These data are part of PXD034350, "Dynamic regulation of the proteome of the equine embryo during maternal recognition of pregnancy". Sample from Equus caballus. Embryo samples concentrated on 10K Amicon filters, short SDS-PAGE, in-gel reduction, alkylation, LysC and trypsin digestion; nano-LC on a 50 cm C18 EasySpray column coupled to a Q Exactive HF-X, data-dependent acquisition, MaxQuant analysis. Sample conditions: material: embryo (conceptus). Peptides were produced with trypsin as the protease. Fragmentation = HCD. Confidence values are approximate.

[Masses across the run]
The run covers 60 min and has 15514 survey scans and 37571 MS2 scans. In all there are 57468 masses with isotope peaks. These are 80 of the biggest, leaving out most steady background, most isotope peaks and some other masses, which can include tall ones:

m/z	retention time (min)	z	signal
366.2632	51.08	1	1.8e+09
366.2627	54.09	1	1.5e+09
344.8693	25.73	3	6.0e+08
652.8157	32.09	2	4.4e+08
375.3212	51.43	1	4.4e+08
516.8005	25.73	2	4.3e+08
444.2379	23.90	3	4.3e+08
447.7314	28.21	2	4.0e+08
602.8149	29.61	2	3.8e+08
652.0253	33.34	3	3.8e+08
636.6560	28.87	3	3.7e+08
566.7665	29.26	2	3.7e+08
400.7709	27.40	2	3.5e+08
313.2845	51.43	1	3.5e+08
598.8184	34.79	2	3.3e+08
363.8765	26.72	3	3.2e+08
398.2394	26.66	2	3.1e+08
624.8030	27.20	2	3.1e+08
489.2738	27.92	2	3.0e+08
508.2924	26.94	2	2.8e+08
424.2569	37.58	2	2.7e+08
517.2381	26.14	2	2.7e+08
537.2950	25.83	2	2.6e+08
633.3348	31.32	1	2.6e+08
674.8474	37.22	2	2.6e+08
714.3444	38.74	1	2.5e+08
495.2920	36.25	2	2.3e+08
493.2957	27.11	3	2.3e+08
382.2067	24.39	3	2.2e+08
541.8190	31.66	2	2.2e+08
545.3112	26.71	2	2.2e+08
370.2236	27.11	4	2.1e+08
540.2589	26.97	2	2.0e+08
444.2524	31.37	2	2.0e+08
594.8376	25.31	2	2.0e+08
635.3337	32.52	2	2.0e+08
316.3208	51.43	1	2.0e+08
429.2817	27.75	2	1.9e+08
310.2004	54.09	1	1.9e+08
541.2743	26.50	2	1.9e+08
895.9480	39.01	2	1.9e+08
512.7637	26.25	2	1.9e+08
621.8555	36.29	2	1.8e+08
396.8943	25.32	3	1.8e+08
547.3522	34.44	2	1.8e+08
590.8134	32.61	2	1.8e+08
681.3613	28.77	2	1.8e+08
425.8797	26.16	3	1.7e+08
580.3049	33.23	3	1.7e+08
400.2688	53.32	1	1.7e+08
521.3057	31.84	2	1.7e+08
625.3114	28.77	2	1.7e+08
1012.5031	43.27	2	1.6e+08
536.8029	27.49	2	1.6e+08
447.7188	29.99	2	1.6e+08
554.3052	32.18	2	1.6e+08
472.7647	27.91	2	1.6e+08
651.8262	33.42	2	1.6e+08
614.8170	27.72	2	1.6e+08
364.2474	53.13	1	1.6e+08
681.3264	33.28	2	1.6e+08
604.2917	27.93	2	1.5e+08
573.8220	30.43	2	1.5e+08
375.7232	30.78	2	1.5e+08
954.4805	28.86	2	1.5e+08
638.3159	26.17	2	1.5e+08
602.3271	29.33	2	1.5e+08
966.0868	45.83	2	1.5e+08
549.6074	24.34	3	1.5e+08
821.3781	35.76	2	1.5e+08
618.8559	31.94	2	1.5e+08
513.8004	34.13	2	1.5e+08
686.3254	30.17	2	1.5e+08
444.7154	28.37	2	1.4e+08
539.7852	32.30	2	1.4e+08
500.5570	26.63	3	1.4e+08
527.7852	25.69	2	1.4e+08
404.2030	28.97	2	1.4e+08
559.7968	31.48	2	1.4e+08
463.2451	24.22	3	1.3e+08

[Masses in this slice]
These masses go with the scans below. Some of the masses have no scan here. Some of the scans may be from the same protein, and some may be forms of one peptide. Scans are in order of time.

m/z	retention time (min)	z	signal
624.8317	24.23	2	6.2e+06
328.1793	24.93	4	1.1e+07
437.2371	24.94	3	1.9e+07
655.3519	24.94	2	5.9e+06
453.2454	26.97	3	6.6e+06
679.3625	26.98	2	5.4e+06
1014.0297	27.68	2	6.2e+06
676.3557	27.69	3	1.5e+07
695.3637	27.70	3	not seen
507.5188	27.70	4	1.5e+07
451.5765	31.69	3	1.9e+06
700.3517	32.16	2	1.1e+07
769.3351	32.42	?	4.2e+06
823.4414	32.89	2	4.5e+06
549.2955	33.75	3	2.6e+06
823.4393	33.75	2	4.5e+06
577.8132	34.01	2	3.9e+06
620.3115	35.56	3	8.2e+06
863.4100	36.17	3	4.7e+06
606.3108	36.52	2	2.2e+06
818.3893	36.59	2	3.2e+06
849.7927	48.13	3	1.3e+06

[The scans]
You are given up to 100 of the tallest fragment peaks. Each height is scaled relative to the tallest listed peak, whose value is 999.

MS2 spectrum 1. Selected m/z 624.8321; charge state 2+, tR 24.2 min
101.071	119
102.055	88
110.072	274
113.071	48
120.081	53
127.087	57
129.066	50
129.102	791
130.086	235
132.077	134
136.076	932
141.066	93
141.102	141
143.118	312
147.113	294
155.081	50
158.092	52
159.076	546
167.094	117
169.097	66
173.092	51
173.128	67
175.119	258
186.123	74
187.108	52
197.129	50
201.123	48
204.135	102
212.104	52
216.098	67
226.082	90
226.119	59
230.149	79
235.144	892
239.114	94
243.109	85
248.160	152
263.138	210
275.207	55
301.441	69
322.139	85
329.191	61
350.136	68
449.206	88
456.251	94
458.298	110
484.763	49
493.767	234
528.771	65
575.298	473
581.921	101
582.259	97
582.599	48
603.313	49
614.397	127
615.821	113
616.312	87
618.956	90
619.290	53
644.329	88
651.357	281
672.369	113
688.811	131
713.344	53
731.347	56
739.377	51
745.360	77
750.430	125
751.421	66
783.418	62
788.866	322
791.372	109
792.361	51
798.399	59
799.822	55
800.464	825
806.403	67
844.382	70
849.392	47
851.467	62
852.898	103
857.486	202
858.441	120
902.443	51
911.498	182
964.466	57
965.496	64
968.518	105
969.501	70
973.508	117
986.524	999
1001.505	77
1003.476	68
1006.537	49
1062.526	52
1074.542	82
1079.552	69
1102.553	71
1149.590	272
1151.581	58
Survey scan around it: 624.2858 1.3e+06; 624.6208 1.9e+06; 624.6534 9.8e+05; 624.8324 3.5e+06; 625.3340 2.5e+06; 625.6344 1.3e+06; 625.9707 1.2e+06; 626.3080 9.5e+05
Fragment matches: Imm-E at 102.06, y1-H2O+ at 129.10, y1-NH3+ at 130.09, Imm-Y at 136.08, y1+ at 147.11, y2-H2O+ at 230.15, a2+ at 235.14, y2+ at 248.16, b2+ at 263.14, internal YE[+57.0215]-CO at 322.14, internal YE[+57.0215] at 350.14, b3+ at 449.21, y4+ at 458.30, y8-H2O++ at 484.76, y8++ at 493.77, y9++ at 575.30, y5+ at 614.40, b6+ at 791.37, y7+ at 800.46, y8-H2O+ at 968.52, y8-NH3+ at 969.50, a8+ at 973.51, y8+ at 986.52, b8+ at 1001.51, b9+ at 1102.55, y9+ at 1149.59
Match: VYE[+57.0215]GERPLTK [50%]; alternatively VYEGE[+57.0215]RPLTK [20%]

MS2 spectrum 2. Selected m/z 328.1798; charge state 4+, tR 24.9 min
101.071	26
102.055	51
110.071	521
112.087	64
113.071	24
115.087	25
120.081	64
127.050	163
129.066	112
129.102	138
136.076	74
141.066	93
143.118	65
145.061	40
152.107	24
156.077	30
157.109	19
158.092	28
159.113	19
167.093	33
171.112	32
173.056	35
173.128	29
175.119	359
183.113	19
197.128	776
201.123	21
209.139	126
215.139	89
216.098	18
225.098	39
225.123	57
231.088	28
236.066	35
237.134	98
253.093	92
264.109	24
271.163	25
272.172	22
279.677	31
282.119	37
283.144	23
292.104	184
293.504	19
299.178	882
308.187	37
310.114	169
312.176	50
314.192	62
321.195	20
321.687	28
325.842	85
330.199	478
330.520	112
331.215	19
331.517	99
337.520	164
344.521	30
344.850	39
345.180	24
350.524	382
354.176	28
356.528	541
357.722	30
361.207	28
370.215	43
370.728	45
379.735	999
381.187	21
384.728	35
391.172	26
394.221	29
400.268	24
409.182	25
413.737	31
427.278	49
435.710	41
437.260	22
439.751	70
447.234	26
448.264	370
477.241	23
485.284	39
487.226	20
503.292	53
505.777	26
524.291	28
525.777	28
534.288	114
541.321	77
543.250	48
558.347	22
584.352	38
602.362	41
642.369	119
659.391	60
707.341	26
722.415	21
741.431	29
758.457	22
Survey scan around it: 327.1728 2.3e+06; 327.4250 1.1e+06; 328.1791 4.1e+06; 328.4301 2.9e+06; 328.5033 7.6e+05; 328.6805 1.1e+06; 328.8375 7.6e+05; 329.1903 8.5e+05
Fragment matches: a1+ at 102.06, Imm-H at 110.07, Imm-R-NH3 at 112.09, internal LG-CO at 143.12, internal GD-CO at 145.06, y1-H2O+ at 157.11, y1-NH3+ at 158.09, internal LG at 171.11, internal GD at 173.06, internal VT-CO at 173.13, y1+ at 175.12, internal VT-H2O at 183.11, internal VT at 201.12, internal HV-CO at 209.14, a2+ at 215.14, internal TN at 216.10, internal DH-CO at 225.10, b2-H2O+ at 225.12, internal HV at 237.13, internal DH at 253.09, y4-NH3++ at 271.16, y4++ at 279.68, y7+++ at 299.18, internal GDH at 310.11, y2-NH3+ at 314.19, y5-H2O++ at 321.20, y5-NH3++ at 321.69, y5++ at 330.20, y2+ at 331.22, y8+++ at 337.52, y9+++ at 356.53, y6-H2O++ at 370.73, y6++ at 379.74, y10+++ at 394.22, internal GDHV at 409.18, y3-NH3+ at 427.28, y7-NH3++ at 439.75, y7++ at 448.26, internal TNLR at 485.28, y8++ at 505.78, y9-NH3++ at 525.78, y9++ at 534.29, y4-NH3+ at 541.32, y4+ at 558.35, y5-NH3+ at 642.37, y5+ at 659.39, y6-NH3+ at 741.43, y6+ at 758.46
Match: ELGDHVTNLRR [99%]

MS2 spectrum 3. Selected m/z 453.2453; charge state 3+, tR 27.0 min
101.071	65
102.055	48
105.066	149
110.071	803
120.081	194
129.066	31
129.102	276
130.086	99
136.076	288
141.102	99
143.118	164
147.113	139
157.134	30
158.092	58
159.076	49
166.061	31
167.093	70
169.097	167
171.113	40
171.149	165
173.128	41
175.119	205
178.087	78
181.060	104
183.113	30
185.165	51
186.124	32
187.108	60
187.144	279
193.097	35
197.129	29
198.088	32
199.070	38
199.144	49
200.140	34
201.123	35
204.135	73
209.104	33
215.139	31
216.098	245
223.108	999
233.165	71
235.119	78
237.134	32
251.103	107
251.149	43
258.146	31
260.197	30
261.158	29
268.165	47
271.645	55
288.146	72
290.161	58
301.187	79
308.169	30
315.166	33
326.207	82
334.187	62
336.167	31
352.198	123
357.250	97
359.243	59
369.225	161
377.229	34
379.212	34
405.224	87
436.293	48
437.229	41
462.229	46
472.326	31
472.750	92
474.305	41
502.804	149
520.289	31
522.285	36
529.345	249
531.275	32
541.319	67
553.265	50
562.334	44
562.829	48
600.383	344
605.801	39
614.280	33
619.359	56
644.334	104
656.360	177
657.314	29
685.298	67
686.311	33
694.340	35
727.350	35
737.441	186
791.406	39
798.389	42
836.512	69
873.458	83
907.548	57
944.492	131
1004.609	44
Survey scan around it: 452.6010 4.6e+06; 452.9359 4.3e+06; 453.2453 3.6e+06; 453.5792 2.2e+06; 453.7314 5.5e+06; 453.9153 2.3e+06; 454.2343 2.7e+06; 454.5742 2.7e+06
Fragment matches: Imm-Q at 101.07, Imm-H at 110.07, Imm-F at 120.08, y1-H2O+ at 129.10, y1-NH3+ at 130.09, y1+ at 147.11, b2-H2O+ at 198.09, b2-NH3+ at 199.07, y3++ at 204.14, b2+ at 216.10, y2+ at 260.20, b3+ at 315.17, y7++ at 437.23, y8++ at 472.75, y9++ at 522.29, y7+ at 873.46, y8+ at 944.49
Match: SQVVAGTNH[+57.0215]FIK [70%]

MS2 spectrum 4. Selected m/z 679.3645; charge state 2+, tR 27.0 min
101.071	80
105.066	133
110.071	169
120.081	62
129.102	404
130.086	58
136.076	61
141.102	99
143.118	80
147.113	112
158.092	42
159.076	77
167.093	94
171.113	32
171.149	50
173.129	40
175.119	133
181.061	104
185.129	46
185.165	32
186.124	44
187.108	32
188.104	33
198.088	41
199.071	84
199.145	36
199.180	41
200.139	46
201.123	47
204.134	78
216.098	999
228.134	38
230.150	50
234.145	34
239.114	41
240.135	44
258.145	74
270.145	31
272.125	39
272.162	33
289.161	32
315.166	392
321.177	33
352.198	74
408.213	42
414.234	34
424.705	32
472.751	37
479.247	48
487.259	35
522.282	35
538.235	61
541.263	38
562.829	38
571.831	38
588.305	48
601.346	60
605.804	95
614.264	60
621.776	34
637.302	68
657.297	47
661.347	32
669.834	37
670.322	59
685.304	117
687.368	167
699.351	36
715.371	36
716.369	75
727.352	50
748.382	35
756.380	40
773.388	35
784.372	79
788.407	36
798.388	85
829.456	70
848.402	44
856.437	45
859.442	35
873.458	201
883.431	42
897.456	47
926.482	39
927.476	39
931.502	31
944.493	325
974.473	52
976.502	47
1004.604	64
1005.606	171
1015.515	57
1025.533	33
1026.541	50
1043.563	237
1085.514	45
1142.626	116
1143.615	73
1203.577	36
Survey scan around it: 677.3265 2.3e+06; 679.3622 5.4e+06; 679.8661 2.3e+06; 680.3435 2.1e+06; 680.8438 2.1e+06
Fragment matches: Imm-Q at 101.07, Imm-H at 110.07, Imm-F at 120.08, y1-H2O+ at 129.10, y1-NH3+ at 130.09, internal VA-CO at 143.12, y1+ at 147.11, internal GT at 159.08, internal VA at 171.11, internal VV-CO at 171.15, a2+ at 188.10, b2-H2O+ at 198.09, b2-NH3+ at 199.07, internal VV at 199.15, internal QV-CO at 200.14, b2+ at 216.10, internal QV at 228.13, b3+ at 315.17, b4+ at 414.23, y8++ at 472.75, y9++ at 522.28, y4+ at 601.35, y7-NH3+ at 856.44, y7+ at 873.46, y8-H2O+ at 926.48, y8-NH3+ at 927.48, y8+ at 944.49, y9-NH3+ at 1026.54, y9+ at 1043.56, y10+ at 1142.63
Match: SQVVAGTNH[+57.0215]FIK [70%]

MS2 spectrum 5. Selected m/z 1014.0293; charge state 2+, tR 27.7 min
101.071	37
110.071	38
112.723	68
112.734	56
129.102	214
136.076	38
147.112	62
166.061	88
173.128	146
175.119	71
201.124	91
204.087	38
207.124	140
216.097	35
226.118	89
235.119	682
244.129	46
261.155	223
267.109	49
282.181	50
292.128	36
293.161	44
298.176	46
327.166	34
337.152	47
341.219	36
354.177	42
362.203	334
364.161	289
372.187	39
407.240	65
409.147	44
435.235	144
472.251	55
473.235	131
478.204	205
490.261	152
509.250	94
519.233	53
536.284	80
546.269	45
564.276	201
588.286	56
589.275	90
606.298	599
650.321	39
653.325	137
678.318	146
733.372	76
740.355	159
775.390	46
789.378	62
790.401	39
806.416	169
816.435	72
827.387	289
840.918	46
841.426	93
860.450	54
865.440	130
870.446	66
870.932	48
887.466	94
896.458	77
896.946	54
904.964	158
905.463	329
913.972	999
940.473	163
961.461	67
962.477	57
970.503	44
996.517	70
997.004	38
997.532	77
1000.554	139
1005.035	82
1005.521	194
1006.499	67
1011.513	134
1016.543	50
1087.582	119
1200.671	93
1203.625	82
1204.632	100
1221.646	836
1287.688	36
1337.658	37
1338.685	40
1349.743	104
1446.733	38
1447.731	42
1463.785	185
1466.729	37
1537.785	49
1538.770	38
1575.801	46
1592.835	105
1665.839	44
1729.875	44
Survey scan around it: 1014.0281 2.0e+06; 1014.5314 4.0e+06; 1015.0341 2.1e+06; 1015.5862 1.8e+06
Fragment matches: Imm-Q at 101.07, Imm-H at 110.07, y1-H2O+ at 129.10, Imm-Y at 136.08, y1+ at 147.11, a2+ at 173.13, b2+ at 201.12, internal PH-CO at 207.12, internal TN at 216.10, internal PH at 235.12, y2-NH3+ at 244.13, y2+ at 261.16, internal HE at 267.11, internal PLA at 282.18, internal YQ at 292.13, b3+ at 298.18, internal ENK-H2O at 354.18, y3+ at 362.20, internal PHE at 364.16, internal ENK at 372.19, a4+ at 407.24, b4+ at 435.24, y4-H2O+ at 472.25, y4-NH3+ at 473.24, internal PHEN at 478.20, y4+ at 490.26, a5+ at 536.28, b5-H2O+ at 546.27, b5+ at 564.28, internal PHENK at 606.30, a6+ at 650.32, y5+ at 653.33, b6+ at 678.32, y6+ at 740.36, b7-NH3+ at 789.38, b7+ at 806.42, y7+ at 827.39, y15++ at 865.44, y16-H2O++ at 904.96, y16-NH3++ at 905.46, y16++ at 913.97, y8+ at 940.47, y17++ at 970.50, prec-H2O++ at 1005.04, prec-NH3++ at 1005.52, y9+ at 1011.51, b9+ at 1016.54, b10+ at 1087.58, b11+ at 1200.67, y11-H2O+ at 1203.63, y11-NH3+ at 1204.63, y11+ at 1221.65, b12+ at 1287.69, y12+ at 1349.74, y13+ at 1463.79, b14+ at 1537.79, y14-NH3+ at 1575.80, y14+ at 1592.84, b15+ at 1665.84, y15+ at 1729.88
Match: SLPHENKPLALSSYQTNK [99%]

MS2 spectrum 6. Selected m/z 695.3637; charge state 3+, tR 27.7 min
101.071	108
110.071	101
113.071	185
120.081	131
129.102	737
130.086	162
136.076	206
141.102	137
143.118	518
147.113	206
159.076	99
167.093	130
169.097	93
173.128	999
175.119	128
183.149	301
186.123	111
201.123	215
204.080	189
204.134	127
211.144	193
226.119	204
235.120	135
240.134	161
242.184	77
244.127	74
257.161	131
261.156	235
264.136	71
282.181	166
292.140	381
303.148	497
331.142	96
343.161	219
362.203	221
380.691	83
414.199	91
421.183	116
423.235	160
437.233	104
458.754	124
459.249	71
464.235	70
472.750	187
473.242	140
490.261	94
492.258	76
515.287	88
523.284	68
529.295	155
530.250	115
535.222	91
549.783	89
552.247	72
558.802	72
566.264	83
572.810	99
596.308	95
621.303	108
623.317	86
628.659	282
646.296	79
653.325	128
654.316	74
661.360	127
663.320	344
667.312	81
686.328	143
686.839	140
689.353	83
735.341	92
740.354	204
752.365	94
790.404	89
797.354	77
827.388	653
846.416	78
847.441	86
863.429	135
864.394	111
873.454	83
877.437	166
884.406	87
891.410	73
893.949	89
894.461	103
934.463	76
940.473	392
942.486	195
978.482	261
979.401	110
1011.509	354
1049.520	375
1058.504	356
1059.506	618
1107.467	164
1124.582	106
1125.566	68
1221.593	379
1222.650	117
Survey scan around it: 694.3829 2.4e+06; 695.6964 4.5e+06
Against scan 5, the neutral mass is about 57.03 Da heavier. The peaks in common include scan 5's y2+, y3+, y4+, y5+, y6+, y7+, y8+ and y9+. Moved by the same mass, divided by the ion's charge: that scan's b4+ to 492.26, b5+ to 621.30, b6+ to 735.34, b7+ to 863.43, y15++ to 893.95.
Fragment matches: Imm-Q at 101.07, Imm-H at 110.07, y1-H2O+ at 129.10, y1-NH3+ at 130.09, Imm-Y at 136.08, y1+ at 147.11, a2+ at 173.13, b2+ at 201.12, y2-NH3+ at 244.13, y2+ at 261.16, internal PLA at 282.18, y3+ at 362.20, y7++ at 414.20, internal PH[+57.0215]E at 421.18, y4+ at 490.26, b4+ at 492.26, internal PH[+57.0215]EN at 535.22, internal H[+57.0215]ENK at 566.26, b10++ at 572.81, y15+++ at 596.31, b5+ at 621.30, y16+++ at 628.66, y5+ at 653.33, internal PH[+57.0215]ENK at 663.32, prec-H2O+++ at 689.35, b6+ at 735.34, y6+ at 740.35, y7+ at 827.39, b7-NH3+ at 846.42, b7+ at 863.43, y15++ at 893.95, y8+ at 940.47, y16++ at 942.49, y9+ at 1011.51
Match: SLPH[+57.0215]ENKPLALSSYQTNK [65%]

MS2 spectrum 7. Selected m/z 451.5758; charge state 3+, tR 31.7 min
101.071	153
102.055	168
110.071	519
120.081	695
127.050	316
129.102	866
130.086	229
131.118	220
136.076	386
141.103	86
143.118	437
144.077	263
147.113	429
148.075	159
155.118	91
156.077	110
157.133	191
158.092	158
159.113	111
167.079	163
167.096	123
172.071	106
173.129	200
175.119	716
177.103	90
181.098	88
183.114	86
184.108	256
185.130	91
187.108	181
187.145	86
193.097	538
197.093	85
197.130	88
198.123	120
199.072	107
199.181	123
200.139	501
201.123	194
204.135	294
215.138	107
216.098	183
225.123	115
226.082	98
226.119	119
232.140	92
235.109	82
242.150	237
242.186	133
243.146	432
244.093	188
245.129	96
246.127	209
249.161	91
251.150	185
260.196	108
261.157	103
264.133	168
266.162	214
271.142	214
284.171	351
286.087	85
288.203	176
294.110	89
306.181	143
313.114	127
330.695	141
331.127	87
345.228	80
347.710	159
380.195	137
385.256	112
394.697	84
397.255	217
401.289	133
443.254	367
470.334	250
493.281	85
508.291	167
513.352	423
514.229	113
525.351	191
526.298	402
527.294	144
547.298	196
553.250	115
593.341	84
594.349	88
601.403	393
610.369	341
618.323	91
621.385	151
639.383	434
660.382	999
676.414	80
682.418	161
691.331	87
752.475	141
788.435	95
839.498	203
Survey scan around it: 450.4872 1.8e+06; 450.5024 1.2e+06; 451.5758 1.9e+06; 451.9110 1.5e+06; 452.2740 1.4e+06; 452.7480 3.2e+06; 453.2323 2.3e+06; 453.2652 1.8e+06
Fragment matches: Imm-E at 102.06, Imm-H at 110.07, y1-H2O+ at 129.10, y1-NH3+ at 130.09, a1+ at 144.08, y1+ at 147.11, b1+ at 172.07, a2+ at 243.15, y2-H2O+ at 266.16, b2+ at 271.14, y2+ at 284.17, internal NES-H2O at 313.11, internal NES at 331.13, internal ELH at 380.20, y3+ at 397.26, y4-H2O+ at 508.29, b4+ at 514.23, y4+ at 526.30, y5+ at 639.38, y7+ at 839.50
Match: [+57.0215]-NVNESLLELHK [85%]

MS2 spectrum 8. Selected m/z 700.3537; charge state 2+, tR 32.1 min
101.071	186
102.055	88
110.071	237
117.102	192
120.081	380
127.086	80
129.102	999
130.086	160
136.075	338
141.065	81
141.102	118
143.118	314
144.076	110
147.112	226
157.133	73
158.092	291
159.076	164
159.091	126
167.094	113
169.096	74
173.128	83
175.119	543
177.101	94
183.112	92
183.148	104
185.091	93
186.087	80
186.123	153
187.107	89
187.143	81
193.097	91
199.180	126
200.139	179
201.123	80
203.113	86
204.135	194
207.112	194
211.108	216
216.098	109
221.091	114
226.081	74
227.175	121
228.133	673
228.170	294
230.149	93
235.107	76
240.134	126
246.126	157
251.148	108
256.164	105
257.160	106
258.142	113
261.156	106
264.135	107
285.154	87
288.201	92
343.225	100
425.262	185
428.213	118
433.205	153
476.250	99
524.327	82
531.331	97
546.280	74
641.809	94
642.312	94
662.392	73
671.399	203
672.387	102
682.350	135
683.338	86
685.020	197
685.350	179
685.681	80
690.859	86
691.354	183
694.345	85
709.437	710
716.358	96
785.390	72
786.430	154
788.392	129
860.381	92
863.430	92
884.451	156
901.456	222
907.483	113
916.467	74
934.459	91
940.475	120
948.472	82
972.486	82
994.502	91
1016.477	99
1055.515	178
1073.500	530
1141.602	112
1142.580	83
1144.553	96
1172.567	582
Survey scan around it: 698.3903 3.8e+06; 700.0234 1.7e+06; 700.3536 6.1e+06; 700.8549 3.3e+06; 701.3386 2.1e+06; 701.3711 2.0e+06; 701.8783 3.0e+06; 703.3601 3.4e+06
Fragment matches: Imm-Q at 101.07, Imm-H at 110.07, Imm-F at 120.08, y1-NH3+ at 158.09, y1+ at 175.12, a2+ at 200.14, b2-NH3+ at 211.11, b2+ at 228.13, internal QVG at 285.15, y2+ at 288.20, y3+ at 425.26, y4+ at 524.33, y11-H2O++ at 641.81, y11-NH3++ at 642.31, y5+ at 671.40, prec-H2O++ at 691.35, y6+ at 786.43, y7+ at 901.46, y8+ at 1016.48, y9+ at 1073.50, y10+ at 1172.57
Match: VQVGDDDFVHIR [99%]

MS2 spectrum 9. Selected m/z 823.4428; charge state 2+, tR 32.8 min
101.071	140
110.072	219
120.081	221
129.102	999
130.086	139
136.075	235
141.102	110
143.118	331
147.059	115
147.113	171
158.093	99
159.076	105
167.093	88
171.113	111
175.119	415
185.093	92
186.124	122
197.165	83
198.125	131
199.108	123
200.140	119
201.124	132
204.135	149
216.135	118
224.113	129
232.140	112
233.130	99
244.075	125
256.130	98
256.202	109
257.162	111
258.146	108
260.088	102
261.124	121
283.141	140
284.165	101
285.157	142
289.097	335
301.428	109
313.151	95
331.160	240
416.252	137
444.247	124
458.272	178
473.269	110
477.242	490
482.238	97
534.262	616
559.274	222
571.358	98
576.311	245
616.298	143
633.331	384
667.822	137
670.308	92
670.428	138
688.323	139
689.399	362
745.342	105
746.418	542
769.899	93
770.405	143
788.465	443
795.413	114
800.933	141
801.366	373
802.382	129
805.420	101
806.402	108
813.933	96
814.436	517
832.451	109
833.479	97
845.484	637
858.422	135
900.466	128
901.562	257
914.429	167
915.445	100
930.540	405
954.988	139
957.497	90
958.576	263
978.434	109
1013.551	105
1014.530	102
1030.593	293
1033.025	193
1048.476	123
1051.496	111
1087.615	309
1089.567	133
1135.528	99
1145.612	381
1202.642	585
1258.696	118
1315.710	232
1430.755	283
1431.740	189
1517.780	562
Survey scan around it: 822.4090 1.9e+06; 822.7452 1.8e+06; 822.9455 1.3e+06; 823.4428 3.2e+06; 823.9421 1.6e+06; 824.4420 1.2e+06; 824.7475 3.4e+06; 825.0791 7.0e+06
Fragment matches: nothing assigned
Match: unknown

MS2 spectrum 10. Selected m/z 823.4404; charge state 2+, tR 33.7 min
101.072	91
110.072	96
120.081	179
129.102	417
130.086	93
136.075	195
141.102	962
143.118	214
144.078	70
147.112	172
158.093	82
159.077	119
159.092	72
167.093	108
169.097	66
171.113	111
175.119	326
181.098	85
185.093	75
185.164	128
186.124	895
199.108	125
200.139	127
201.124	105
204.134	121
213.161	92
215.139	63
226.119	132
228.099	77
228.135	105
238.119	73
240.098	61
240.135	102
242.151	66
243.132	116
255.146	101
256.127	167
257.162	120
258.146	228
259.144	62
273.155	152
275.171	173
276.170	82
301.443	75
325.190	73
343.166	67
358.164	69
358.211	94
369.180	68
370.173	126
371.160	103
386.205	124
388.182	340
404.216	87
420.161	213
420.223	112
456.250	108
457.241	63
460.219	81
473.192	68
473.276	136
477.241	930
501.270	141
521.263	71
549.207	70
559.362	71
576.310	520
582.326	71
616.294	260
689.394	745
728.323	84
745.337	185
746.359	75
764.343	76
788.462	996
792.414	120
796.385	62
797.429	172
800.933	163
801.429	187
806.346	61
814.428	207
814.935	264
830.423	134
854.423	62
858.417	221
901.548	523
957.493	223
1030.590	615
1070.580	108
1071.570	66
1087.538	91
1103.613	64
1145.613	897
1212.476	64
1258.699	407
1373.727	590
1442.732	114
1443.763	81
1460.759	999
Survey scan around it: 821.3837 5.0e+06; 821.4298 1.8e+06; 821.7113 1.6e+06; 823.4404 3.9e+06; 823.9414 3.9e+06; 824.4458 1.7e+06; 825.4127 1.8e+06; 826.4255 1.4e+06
Fragment matches: y1-NH3+ at 158.09, y1+ at 175.12, internal IV-CO at 185.16, b1+ at 186.12, internal IV at 213.16, internal EI-CO at 215.14, internal EI at 243.13, b2-H2O+ at 255.15, b2-NH3+ at 256.13, b2+ at 273.16, y2+ at 276.17, b3-H2O+ at 370.17, b3-NH3+ at 371.16, b3+ at 388.18, y4+ at 420.22, y5-NH3+ at 460.22, y5+ at 477.24, b4+ at 501.27, y6+ at 576.31, b5+ at 616.29, y7+ at 689.39, b6+ at 745.34, y8+ at 788.46, prec-H2O++ at 814.43, prec-NH3++ at 814.94, a7+ at 830.42, b7+ at 858.42, y9+ at 901.55, b8+ at 957.49, y10+ at 1030.59, b9+ at 1070.58, y11+ at 1145.61, y12+ at 1258.70, y13+ at 1373.73, y14+ at 1460.76
Match: [+57.0215]-KSDIDEIVLVGGSTR [85%]; alternatively K[+57.0215]SDIDEIVLVGGSTR [5%]

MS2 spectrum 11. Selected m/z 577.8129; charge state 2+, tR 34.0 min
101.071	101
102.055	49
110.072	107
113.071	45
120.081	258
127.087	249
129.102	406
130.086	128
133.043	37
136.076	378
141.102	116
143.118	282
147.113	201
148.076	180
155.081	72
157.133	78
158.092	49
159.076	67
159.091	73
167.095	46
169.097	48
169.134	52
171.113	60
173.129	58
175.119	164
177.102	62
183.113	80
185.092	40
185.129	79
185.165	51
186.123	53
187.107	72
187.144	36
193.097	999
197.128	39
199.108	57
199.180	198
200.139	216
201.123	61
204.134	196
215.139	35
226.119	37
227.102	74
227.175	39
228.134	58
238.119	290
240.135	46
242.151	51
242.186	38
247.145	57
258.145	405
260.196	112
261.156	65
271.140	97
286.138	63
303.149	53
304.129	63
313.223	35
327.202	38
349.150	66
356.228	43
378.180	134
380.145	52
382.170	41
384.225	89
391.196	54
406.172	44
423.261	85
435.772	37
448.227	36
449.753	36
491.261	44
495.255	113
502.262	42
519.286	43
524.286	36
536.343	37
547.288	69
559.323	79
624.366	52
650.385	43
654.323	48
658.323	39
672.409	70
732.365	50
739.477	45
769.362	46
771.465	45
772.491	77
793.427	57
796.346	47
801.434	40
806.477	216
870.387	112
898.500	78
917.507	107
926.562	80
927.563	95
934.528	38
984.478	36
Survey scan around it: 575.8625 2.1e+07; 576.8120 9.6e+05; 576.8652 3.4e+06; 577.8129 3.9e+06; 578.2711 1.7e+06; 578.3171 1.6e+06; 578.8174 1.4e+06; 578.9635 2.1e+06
Fragment matches: Imm-Q at 101.07, y1-H2O+ at 129.10, y1-NH3+ at 130.09, Imm-Y at 136.08, y1+ at 147.11, a1+ at 193.10, y2-H2O+ at 242.19, y2+ at 260.20, internal GVN at 271.14, internal VNL at 327.20, b2+ at 349.15, a3+ at 378.18, internal GVNL at 384.23, internal NLY at 391.20, b3+ at 406.17, y3+ at 423.26, y4+ at 536.34, y5+ at 650.39, b6+ at 732.37, y7+ at 806.48, y8-NH3+ at 917.51, y8+ at 934.53
Match: [+57.0215]-YQGVNLYIK [75%]

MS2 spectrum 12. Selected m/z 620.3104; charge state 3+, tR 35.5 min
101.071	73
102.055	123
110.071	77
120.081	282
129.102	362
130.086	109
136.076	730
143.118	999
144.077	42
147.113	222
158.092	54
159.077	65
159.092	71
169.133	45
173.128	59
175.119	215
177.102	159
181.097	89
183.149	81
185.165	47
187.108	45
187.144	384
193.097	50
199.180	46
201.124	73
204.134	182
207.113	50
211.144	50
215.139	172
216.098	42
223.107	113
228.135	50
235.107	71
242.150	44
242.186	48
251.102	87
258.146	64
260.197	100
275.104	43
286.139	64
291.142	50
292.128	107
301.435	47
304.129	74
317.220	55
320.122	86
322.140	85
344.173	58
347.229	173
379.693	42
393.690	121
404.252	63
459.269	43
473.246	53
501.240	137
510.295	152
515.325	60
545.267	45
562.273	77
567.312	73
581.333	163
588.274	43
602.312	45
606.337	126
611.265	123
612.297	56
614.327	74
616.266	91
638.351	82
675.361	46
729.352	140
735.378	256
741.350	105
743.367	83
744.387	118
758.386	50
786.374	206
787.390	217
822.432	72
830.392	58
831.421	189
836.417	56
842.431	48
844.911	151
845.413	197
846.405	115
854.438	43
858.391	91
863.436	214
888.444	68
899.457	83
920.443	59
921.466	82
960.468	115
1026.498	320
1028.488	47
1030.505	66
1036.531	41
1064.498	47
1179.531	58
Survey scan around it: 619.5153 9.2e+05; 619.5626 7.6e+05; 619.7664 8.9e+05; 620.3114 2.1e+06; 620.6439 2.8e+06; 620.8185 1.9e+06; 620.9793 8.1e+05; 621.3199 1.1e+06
Fragment matches: Imm-E at 102.06, y1-H2O+ at 129.10, y1-NH3+ at 130.09, Imm-Y at 136.08, a1+ at 143.12, y1+ at 147.11, y2-H2O+ at 242.19, a2+ at 258.15, y2+ at 260.20, b2+ at 286.14, internal SYA-H2O at 304.13, internal SYA at 322.14, y3+ at 347.23, b6++ at 393.69, internal TRNE at 501.24, y4+ at 510.30, y5+ at 581.33, y6+ at 744.39, b6+ at 786.37, y13++ at 787.39, y7+ at 831.42, y14++ at 844.91, y14++ isotope at 845.41, b7+ at 899.46, y8+ at 960.47
Match: [+57.0215]-IDTRNELESYAYSLK [80%]

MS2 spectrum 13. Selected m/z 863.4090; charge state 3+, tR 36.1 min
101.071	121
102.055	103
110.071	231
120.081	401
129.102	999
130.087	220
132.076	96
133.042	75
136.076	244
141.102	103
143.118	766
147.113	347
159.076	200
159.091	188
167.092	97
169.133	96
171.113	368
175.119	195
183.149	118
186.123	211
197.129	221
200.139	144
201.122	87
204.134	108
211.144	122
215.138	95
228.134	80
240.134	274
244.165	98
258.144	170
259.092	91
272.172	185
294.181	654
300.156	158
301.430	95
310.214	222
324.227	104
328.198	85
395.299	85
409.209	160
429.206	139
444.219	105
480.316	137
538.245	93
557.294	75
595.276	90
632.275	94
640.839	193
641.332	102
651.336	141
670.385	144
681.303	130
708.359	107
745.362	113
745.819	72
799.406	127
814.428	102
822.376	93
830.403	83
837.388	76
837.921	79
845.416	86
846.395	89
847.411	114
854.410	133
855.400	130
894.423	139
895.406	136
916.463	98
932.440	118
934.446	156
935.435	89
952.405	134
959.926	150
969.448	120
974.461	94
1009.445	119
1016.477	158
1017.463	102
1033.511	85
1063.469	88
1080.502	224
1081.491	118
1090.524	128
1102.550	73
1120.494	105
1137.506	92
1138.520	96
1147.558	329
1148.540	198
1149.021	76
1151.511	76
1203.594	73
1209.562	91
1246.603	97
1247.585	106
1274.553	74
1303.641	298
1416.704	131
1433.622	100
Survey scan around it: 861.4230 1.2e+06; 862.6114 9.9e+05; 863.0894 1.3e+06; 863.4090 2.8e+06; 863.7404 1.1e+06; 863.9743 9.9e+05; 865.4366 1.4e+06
Fragment matches: Imm-Q at 101.07, Imm-E at 102.06, Imm-H at 110.07, Imm-F at 120.08, y1-H2O+ at 129.10, y1-NH3+ at 130.09, a2+ at 143.12, y1+ at 147.11, Imm-W at 159.09, b2+ at 171.11, y2+ at 294.18, b3+ at 300.16, y3+ at 409.21, b4+ at 429.21, y4+ at 538.25, b5+ at 557.29, y5+ at 651.34, b6+ at 670.39, y11++ at 681.30, y12++ at 745.82, y7+ at 894.42, y14++ at 895.41, y15++ at 959.93, b16++ at 969.45, y8+ at 1009.45, y16++ at 1016.48, b17-NH3++ at 1017.46, y17++ at 1080.50, b18-H2O++ at 1081.49, b18++ at 1090.52, y9-NH3+ at 1120.49, y9+ at 1137.51, y19++ at 1209.56, y10+ at 1274.55
Match: AVEEKIEWLESHQDAD[+57.0215]IEDFK [55%]; alternatively AVEEKIEWLESHQD[+57.0215]ADIEDFK [10%]; alternatively AVEEKIEWLESHQDADIE[+57.0215]DFK [5%]

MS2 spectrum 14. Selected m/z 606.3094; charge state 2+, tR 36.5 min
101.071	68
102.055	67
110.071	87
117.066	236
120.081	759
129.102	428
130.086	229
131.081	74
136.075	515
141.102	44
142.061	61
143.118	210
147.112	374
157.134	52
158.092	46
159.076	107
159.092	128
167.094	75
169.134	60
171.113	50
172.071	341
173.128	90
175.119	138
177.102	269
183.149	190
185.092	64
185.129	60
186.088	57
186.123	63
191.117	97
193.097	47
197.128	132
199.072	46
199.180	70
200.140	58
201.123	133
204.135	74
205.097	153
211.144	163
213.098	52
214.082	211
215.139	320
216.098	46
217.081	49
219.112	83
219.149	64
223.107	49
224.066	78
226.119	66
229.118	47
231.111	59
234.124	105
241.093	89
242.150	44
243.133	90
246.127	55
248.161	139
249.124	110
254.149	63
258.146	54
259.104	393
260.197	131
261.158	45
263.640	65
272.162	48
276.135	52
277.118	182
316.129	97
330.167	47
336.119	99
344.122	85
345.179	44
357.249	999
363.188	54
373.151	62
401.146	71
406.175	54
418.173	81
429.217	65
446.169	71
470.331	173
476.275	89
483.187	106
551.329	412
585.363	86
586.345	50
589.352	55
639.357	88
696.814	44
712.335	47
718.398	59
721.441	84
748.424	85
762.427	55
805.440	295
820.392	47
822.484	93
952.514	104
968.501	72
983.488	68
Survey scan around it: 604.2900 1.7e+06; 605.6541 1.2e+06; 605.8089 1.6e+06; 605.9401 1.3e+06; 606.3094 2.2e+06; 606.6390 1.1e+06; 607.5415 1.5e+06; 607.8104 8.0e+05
Fragment matches: a1+ at 102.06, y1-H2O+ at 129.10, y1-NH3+ at 130.09, Imm-Y at 136.08, y1+ at 147.11, a2+ at 215.14, b2+ at 243.13, y2+ at 248.16, y3-H2O+ at 345.18, y3+ at 363.19, y4+ at 476.28, y5+ at 589.35, y6+ at 718.40, y7+ at 805.44, y8+ at 968.50
Match: ELYSEILDTK picked at isotope +1 [90%]

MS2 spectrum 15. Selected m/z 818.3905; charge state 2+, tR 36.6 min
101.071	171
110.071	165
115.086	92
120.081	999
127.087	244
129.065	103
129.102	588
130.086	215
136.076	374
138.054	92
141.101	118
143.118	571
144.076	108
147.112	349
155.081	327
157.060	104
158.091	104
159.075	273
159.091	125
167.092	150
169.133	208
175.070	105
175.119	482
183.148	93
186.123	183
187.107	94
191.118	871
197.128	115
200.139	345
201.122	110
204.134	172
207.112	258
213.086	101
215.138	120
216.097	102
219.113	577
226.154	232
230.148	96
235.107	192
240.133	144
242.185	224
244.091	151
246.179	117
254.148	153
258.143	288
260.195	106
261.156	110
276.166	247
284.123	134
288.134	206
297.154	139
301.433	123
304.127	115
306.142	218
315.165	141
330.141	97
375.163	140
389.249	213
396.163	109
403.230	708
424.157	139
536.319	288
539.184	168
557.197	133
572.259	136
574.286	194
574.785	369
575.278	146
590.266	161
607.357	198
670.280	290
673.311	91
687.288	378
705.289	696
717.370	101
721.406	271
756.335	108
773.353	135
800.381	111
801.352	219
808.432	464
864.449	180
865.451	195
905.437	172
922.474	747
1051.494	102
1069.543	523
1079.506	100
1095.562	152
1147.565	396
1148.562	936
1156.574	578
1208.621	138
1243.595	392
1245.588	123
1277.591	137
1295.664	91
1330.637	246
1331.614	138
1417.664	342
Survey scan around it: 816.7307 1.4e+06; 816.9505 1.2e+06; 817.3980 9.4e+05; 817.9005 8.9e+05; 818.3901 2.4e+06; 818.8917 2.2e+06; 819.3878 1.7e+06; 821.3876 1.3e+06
Fragment matches: Imm-F at 120.08, y1-NH3+ at 158.09, y1+ at 175.12, a2+ at 191.12, b2+ at 219.11, y2+ at 276.17, b3-H2O+ at 288.13, b3+ at 306.14, b4-H2O+ at 375.16, y3+ at 389.25, y4+ at 536.32, y5+ at 607.36, y6+ at 721.41, y7+ at 808.43, y8-NH3+ at 905.44, y8+ at 922.47, y9+ at 1069.54, y10+ at 1156.57, y11+ at 1243.60, y12+ at 1330.64, y13+ at 1417.66
Match: AFSSSSFNSNAFLTR [99%]

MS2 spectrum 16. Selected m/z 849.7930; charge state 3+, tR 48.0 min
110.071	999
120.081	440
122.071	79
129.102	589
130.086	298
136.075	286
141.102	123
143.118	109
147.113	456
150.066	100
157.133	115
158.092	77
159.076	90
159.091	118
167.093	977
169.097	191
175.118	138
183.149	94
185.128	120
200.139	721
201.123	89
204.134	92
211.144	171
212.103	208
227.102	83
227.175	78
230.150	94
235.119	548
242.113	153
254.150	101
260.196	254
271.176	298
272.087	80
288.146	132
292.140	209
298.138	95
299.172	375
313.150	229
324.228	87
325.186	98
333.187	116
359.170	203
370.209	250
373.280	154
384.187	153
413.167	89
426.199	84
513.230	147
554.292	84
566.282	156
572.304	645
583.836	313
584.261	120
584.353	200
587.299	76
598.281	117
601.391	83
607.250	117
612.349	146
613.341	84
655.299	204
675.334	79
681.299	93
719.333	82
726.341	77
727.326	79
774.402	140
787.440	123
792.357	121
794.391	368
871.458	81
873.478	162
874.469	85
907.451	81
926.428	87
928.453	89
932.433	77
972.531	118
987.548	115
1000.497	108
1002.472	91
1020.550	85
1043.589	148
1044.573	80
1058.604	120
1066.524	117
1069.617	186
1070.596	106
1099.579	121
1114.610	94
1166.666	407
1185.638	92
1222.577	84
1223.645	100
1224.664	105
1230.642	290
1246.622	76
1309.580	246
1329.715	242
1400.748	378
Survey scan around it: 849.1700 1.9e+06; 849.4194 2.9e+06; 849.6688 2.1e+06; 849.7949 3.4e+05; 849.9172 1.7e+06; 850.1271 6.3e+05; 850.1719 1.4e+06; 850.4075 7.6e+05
Fragment matches: Imm-F at 120.08, a2+ at 157.13, y1-NH3+ at 158.09, y1+ at 175.12, b2+ at 185.13, y12++ at 655.30, y13++ at 719.33, y6+ at 727.33, y17++ at 928.45, y12+ at 1309.58
Match: ALAPLLLAFVTKPN[+0.9840]GALESC[+57.0215]SFAR [30%]

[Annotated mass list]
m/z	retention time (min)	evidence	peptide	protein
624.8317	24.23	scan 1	VYE[+57.0215]GERPLTK (uncertain)	HSPA5, if the peptide is right
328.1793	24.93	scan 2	ELGDHVTNLRR	FTH1
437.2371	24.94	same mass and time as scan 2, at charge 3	ELGDHVTNLRR	FTH1
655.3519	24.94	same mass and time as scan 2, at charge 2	ELGDHVTNLRR	FTH1
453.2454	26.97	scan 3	SQVVAGTNH[+57.0215]FIK (uncertain)	Cystatin domain-containing protein (A0A9L0TL07), if the peptide is right
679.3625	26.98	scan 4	SQVVAGTNH[+57.0215]FIK (uncertain)	Cystatin domain-containing protein (A0A9L0TL07), if the peptide is right
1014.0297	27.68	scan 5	SLPHENKPLALSSYQTNK	Cystatin domain-containing protein (A0A9L0TL07)
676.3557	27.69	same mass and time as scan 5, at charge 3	SLPHENKPLALSSYQTNK	Cystatin domain-containing protein (A0A9L0TL07)
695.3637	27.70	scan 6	SLPH[+57.0215]ENKPLALSSYQTNK (uncertain)	Cystatin domain-containing protein (A0A9L0TL07), if the peptide is right
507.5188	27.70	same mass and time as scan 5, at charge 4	SLPHENKPLALSSYQTNK	Cystatin domain-containing protein (A0A9L0TL07)
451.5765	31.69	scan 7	[+57.0215]-NVNESLLELHK	FTH1
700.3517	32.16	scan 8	VQVGDDDFVHIR	Cystatin domain-containing protein (A0A9L0TL07)
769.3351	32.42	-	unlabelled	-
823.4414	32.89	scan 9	unlabelled	-
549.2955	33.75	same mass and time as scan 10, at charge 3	[+57.0215]-KSDIDEIVLVGGSTR (site uncertain)	HSPA5
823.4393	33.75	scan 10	[+57.0215]-KSDIDEIVLVGGSTR (site uncertain)	HSPA5
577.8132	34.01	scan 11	[+57.0215]-YQGVNLYIK (uncertain)	PABPC4, if the peptide is right
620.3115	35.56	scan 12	[+57.0215]-IDTRNELESYAYSLK (uncertain)	HSPA5, if the peptide is right
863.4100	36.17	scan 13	AVEEKIEWLESHQDAD[+57.0215]IEDFK (uncertain)	HSPA5, if the peptide is right
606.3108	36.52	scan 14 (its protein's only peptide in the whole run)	ELYSEILDTK picked at isotope +1	MRPL28 (rests on one peptide)
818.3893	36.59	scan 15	AFSSSSFNSNAFLTR	RANGAP1
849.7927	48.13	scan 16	ALAPLLLAFVTKPN[+0.9840]GALESC[+57.0215]SFAR (only a guess)	RANGAP1, if the peptide is right

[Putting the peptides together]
- Scans 2 and 7: 2 peptides of Ferritin heavy chain (FTH1, Q8MIP0). These scans cover residues 110-120 and 148-158 of its 182 residues.
- Scans 5 and 8: 2 peptides of Cystatin domain-containing protein (A0A9L0TL07). These scans cover residues 174-185 and 189-206 of its 215 residues. Scans 3, 4 and 6 may belong here too.